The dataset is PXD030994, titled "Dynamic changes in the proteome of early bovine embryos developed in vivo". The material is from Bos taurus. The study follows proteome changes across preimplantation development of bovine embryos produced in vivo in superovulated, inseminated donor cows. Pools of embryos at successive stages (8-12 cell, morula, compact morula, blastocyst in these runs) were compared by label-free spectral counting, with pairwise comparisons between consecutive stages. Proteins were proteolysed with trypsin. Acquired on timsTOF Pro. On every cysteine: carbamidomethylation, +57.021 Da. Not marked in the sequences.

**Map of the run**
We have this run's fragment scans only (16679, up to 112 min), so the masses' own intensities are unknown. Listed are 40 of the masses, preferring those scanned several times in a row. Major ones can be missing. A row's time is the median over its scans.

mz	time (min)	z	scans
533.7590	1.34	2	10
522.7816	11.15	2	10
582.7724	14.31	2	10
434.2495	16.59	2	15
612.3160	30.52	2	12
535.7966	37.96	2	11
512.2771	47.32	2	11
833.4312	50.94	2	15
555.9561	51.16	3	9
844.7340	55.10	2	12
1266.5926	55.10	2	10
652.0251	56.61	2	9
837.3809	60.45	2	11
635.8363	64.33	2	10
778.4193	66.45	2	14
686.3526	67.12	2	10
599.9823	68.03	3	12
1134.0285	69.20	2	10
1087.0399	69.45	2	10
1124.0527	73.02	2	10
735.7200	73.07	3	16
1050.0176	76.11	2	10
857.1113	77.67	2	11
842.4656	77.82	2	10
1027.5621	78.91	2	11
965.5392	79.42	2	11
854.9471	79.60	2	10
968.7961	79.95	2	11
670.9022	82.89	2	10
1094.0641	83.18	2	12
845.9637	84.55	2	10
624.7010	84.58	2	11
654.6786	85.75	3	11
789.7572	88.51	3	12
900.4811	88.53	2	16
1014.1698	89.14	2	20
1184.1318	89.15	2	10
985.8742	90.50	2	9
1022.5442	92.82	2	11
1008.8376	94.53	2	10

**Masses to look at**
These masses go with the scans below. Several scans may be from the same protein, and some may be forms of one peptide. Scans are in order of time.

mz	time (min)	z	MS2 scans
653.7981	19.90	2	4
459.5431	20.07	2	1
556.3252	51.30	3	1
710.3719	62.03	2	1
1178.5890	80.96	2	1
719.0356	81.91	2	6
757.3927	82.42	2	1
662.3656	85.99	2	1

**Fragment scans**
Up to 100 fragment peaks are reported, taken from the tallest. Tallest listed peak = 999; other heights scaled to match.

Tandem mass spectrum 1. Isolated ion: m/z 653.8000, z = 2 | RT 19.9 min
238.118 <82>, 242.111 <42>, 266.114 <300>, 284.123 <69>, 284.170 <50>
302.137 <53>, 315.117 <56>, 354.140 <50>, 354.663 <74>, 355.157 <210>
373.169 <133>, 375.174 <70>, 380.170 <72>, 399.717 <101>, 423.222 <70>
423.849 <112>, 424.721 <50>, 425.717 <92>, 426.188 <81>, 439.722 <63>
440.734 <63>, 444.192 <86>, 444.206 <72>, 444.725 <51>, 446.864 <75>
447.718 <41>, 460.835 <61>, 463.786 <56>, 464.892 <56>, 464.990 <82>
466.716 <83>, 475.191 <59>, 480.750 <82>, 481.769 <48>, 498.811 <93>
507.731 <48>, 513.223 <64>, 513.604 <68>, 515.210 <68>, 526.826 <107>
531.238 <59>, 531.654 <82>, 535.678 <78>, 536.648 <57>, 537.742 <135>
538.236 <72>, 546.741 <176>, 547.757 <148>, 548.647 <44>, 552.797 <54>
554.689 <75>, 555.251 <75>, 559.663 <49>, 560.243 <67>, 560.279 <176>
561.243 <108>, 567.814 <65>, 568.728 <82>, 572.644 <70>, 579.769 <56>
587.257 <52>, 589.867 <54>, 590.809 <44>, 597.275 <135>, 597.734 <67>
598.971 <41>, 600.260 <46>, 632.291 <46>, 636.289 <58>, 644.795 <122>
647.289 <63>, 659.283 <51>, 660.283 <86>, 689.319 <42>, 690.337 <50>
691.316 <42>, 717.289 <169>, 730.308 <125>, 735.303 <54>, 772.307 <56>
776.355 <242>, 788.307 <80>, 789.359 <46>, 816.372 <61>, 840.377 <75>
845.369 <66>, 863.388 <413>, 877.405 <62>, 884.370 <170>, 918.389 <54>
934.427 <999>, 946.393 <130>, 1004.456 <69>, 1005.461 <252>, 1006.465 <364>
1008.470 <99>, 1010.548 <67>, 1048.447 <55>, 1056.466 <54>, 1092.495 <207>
Peak assignments: y3 +FEK = 423.222, y4 +H = 560.279, y5 +E = 689.319, y6 +S = 776.355, y7 +S = 863.388, y8 +A = 934.427, y9 +A = 1005.461, y10 +S = 1092.495, y10 2+ = 546.741, y11 2+ +T = 597.275, b3 +[Acetyl]-ATS = 302.137, b4 +A = 373.169, b5 +A = 444.206, b6 +S = 531.238, b9 +SEH = 884.370, y6-NH3 2+ = 380.170, y7-H2O = 845.369, y10-H2O 2+ = 537.742, y10-NH3 2+ = 538.236, b3-H2O = 284.123, b4-H2O = 355.157, b6-H2O = 513.223, b7-H2O = 600.260, precursor-H2O 2+ = 644.795, internal SEH = 354.140
Potential peptides:
1. [Acetyl]-ATSAASSEHFEK [0.99]
Protein: Vesicle transport through interaction with t-SNAREs homolog 1B (VTI1B, Q2KIU0)

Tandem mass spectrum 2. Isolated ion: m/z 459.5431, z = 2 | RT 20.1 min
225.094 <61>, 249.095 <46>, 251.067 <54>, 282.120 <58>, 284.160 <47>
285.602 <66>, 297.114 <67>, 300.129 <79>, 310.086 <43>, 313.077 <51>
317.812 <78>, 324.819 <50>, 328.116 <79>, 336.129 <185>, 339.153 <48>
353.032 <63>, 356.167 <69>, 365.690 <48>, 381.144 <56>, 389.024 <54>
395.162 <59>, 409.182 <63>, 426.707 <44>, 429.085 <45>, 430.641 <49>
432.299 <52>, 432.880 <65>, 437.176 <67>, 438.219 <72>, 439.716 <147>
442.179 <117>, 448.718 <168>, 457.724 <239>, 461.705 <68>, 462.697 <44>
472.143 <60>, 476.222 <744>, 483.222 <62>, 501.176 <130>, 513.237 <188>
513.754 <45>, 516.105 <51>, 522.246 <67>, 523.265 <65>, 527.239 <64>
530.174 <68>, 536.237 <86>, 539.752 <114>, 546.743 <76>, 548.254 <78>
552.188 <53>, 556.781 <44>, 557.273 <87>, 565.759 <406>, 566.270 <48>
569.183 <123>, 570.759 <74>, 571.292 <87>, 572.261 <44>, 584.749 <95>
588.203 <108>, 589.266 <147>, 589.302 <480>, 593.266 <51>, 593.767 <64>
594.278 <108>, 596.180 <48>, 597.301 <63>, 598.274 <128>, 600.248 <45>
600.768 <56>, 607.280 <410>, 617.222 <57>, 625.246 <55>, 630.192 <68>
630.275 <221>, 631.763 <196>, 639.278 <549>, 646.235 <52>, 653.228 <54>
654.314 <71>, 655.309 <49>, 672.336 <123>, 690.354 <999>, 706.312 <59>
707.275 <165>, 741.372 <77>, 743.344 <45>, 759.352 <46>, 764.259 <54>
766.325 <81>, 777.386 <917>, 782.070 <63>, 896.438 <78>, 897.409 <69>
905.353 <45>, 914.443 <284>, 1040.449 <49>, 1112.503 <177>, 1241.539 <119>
Peak assignments: no ion series assigned
Potential peptides: no peptide assigned

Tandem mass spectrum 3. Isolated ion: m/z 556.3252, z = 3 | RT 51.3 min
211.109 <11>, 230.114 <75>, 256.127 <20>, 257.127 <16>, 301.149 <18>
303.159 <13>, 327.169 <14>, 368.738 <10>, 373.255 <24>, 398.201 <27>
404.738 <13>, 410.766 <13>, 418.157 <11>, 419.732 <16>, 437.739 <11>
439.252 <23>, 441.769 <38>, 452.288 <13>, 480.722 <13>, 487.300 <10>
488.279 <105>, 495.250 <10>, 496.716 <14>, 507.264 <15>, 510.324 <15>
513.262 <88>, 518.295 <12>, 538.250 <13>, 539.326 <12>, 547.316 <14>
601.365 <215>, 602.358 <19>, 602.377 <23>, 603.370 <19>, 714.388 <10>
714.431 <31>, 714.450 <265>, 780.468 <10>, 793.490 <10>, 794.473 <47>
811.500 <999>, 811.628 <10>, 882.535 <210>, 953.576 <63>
Peak assignments: no ion series assigned
Potential peptides: no reliable match
Several fragments fit a peptide of similar m/z: TGAAPIIDVVR [z=2] - b3 = 230.114, b4 = 301.149, y3 = 373.255, b5 = 398.201, y4 = 488.279, y5 = 601.365, y6 = 714.450, y7 = 811.500, y8 = 882.535, y9 = 953.576

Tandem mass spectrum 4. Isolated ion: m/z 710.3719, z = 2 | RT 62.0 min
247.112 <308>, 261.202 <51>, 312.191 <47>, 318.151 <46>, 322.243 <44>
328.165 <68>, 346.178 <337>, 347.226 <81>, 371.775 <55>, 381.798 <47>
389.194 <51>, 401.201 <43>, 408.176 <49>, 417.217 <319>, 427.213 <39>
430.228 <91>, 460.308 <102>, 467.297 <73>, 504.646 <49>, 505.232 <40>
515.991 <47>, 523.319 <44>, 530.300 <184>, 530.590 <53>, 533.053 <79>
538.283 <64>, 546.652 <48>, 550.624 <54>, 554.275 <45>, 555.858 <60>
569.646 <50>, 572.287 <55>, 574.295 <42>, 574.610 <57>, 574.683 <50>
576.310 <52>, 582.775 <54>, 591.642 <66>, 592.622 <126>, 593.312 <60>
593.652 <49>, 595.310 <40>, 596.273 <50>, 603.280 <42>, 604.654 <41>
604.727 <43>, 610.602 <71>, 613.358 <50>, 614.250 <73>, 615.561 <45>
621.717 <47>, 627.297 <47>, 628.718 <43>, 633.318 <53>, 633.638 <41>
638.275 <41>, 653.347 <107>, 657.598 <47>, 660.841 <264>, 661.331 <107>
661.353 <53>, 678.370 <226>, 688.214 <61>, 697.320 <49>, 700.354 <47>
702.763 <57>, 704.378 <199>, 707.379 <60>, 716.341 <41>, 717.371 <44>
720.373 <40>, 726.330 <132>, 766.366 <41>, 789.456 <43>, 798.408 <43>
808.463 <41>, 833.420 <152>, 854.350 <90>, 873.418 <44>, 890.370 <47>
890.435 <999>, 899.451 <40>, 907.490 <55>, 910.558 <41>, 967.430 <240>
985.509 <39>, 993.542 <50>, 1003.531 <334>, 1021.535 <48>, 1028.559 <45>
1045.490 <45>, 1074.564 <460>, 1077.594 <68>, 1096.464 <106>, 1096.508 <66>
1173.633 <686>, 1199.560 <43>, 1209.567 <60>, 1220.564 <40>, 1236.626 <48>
Peak assignments: y3 +SIK = 347.226, y4 +L = 460.308, y6 +ED = 704.378, y7 +E = 833.420, y8 +G = 890.435, y9 +L = 1003.531, y10 +A = 1074.564, y11 +V = 1173.633, y12 2+ +M[Oxidation] = 660.841, b2 +VM[Oxidation] = 247.112, b3 +V = 346.178, b4 +A = 417.217, b5 +L = 530.300, y8-NH3 = 873.418, y9-H2O = 985.509, b3-H2O = 328.165, b6-CH4SO = 523.319, precursor-CH4SO 2+ = 678.370
Potential peptides:
1. VM[Oxidation]VALGEEDLSIK [0.99]
Protein: Protein-serine/threonine kinase (PDK2, Q29RH8)

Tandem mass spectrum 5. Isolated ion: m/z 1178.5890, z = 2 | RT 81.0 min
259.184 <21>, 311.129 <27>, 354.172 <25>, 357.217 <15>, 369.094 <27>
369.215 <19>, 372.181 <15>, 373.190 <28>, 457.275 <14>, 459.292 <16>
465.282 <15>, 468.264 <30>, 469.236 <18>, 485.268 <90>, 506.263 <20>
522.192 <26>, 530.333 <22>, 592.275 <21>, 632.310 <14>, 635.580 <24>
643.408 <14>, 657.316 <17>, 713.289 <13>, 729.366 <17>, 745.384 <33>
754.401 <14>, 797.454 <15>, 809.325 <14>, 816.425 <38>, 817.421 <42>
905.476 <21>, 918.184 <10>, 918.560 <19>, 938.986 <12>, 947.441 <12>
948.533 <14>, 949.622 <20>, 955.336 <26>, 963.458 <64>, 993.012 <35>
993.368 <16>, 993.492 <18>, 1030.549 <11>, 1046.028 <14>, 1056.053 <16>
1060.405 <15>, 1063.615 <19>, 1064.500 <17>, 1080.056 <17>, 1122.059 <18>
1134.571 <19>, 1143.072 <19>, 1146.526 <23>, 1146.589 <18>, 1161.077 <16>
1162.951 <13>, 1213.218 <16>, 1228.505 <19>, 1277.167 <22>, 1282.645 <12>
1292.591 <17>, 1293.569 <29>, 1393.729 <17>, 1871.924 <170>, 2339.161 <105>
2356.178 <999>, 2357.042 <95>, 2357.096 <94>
Peak assignments: y4 = 459.292, y5 +A = 530.333, y6 +L = 643.408, y10 = 1063.615, y13 +NSE = 1393.729, y17 = 1871.924, y18 2+ +L = 993.012, y21 2+ +QTA = 1143.072, b4 = 372.181, b5 +L = 485.268, b7 +PY = 745.384, b8 +A = 816.425, b9 +M[Oxidation] = 963.458, b12 +NSE = 1293.569, y21-NH3 2+ = 1134.571, b4-H2O = 354.172, b11-H2O = 1146.526, a5 = 457.275, precursor-CH4SO 2+ = 1146.589, precursor = 2356.178
Potential peptides:
1. AQTALPYAM[Oxidation]NSEFSSVLAAQLK [0.90]
Protein: Vesicle-associated membrane protein 7 (VAMP7, Q17QI5)

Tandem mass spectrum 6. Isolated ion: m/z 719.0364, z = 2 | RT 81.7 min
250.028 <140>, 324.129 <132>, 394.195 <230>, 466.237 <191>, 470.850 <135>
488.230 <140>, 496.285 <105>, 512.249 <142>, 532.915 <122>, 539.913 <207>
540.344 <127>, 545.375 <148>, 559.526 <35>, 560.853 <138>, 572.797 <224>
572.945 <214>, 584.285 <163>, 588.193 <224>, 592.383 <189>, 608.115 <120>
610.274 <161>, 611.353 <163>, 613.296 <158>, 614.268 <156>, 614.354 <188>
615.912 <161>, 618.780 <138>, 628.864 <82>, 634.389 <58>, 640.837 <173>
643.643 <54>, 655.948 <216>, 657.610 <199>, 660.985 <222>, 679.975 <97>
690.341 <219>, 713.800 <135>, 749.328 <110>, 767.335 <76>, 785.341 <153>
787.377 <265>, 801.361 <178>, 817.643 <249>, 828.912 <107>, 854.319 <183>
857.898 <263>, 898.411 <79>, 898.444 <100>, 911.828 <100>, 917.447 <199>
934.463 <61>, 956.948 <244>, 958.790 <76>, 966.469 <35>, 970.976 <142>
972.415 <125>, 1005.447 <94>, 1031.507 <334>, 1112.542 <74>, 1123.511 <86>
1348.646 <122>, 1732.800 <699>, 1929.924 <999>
Peak assignments: no ion series assigned
Potential peptides: none found

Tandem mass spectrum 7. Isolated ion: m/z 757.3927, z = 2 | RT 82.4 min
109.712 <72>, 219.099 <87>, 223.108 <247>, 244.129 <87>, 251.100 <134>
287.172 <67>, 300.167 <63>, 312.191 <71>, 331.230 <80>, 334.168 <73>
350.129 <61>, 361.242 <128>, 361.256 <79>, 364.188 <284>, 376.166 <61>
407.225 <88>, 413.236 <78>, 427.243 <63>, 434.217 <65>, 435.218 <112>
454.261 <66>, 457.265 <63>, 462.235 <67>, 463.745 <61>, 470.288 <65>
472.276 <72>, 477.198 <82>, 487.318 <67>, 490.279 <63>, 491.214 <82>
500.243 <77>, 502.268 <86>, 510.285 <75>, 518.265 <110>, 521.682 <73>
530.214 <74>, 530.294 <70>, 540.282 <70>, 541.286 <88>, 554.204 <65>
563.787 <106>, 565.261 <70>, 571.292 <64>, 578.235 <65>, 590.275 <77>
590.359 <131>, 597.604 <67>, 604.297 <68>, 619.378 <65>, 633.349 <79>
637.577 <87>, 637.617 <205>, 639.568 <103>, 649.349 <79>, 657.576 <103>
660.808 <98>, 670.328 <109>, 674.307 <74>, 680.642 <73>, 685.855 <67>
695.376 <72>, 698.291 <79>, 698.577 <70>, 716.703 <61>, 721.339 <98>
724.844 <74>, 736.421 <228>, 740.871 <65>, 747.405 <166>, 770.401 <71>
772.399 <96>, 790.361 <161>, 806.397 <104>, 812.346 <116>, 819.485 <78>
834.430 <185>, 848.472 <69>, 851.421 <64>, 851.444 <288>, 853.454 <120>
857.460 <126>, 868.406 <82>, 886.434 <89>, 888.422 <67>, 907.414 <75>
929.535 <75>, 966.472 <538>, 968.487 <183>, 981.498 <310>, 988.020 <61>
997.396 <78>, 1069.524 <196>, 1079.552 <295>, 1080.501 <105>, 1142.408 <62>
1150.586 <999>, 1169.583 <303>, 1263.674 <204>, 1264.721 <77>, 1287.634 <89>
Peak assignments: y3 +ITK = 361.242, y4 +E = 490.279, y6 +FV = 736.421, y7 +D = 851.444, y8 +D = 966.472, y9 +L = 1079.552, y9 2+ = 540.282, y10 +A = 1150.586, y11 +I = 1263.674, b2 +SY = 251.100, b3 +I = 364.188, b4 +A = 435.218, y4-H2O = 472.276, y7-NH3 = 834.430, b5-H2O = 530.294, b8-H2O = 907.414, a2 = 223.108, a4 = 407.225, internal IALD = 413.236
Potential peptides:
1. SYIALDDFVEITK [0.99]
Protein: Wolframin (WFS1, G3N348)

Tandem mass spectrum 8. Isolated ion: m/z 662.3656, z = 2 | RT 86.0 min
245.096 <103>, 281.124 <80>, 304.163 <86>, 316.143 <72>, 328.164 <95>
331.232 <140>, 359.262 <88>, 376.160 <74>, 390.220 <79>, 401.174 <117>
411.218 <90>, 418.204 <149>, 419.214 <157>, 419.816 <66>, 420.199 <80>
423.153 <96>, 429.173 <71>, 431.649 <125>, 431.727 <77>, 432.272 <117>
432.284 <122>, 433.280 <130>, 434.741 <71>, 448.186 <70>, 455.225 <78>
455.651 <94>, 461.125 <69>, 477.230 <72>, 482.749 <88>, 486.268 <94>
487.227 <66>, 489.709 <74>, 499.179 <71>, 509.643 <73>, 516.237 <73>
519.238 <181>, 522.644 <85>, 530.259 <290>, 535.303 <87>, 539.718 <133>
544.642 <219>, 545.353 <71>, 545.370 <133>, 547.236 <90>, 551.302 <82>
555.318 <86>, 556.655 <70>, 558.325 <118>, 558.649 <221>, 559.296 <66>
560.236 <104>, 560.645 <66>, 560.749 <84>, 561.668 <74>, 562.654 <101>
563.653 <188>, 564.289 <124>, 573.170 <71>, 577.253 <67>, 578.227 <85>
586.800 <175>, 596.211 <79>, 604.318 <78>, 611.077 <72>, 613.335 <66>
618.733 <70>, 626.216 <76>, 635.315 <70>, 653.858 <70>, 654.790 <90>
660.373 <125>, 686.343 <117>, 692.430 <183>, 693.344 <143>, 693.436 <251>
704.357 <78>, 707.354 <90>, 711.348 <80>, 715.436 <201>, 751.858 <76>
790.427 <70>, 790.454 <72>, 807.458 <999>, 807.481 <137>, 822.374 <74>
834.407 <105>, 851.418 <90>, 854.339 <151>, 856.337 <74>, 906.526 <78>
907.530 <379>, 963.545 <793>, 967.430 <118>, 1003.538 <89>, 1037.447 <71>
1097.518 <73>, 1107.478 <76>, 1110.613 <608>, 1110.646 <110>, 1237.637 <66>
Peak assignments: y3 +AIK = 331.232, y4 +T = 432.284, y6 +FL = 692.430, y7 +D = 807.458, y8 +V = 906.526, y9 +G = 963.545, y10 +F = 1110.613, b4 = 418.204, y7-NH3 = 790.427, y11-NH3 2+ = 604.318, precursor-NH3 2+ = 653.858, internal FGV = 304.163, internal DFLT = 477.230
Potential peptides:
1. VNFGVDFLTAIK [0.99]
Protein: Tubulin-specific chaperone E (TBCE, Q32KS0)

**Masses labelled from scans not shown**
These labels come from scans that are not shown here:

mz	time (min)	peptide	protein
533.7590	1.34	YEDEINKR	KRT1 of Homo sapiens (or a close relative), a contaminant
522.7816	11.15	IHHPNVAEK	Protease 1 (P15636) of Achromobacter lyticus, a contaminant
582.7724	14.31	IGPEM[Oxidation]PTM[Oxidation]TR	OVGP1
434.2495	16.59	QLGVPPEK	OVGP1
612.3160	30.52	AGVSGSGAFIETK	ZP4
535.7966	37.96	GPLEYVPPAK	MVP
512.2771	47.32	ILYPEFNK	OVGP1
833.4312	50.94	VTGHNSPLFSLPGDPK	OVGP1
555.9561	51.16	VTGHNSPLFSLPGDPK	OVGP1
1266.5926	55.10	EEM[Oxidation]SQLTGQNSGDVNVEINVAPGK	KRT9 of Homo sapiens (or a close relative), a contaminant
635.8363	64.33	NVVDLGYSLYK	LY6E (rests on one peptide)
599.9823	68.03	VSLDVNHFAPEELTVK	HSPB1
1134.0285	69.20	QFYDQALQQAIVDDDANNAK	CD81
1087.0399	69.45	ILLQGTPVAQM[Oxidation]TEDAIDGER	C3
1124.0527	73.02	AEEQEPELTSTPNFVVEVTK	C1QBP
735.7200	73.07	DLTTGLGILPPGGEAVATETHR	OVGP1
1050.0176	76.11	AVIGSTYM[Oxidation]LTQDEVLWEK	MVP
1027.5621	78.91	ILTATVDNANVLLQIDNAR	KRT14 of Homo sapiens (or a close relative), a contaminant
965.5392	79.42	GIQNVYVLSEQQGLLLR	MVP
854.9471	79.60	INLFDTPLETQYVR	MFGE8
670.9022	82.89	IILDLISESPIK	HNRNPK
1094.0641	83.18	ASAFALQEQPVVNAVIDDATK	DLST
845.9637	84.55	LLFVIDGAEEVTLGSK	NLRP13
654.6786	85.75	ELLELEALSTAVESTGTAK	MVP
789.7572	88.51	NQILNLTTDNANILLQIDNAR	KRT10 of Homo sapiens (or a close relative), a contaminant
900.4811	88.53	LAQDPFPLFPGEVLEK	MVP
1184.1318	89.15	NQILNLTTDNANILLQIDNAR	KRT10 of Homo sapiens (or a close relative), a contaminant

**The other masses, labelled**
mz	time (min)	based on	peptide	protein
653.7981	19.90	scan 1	[Acetyl]-ATSAASSEHFEK	VTI1B
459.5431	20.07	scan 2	unknown	-
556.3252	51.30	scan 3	unknown	-
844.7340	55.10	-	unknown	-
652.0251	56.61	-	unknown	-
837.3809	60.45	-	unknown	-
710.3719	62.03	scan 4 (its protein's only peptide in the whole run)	VM[Oxidation]VALGEEDLSIK	PDK2 (rests on one peptide)
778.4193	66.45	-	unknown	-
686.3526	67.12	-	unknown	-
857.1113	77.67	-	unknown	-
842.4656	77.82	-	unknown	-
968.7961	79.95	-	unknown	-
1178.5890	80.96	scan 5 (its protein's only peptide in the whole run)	AQTALPYAM[Oxidation]NSEFSSVLAAQLK	VAMP7 (rests on one peptide)
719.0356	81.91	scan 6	unknown	-
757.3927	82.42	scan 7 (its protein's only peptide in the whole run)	SYIALDDFVEITK	WFS1 (rests on one peptide)
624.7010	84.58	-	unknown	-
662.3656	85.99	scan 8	VNFGVDFLTAIK	TBCE
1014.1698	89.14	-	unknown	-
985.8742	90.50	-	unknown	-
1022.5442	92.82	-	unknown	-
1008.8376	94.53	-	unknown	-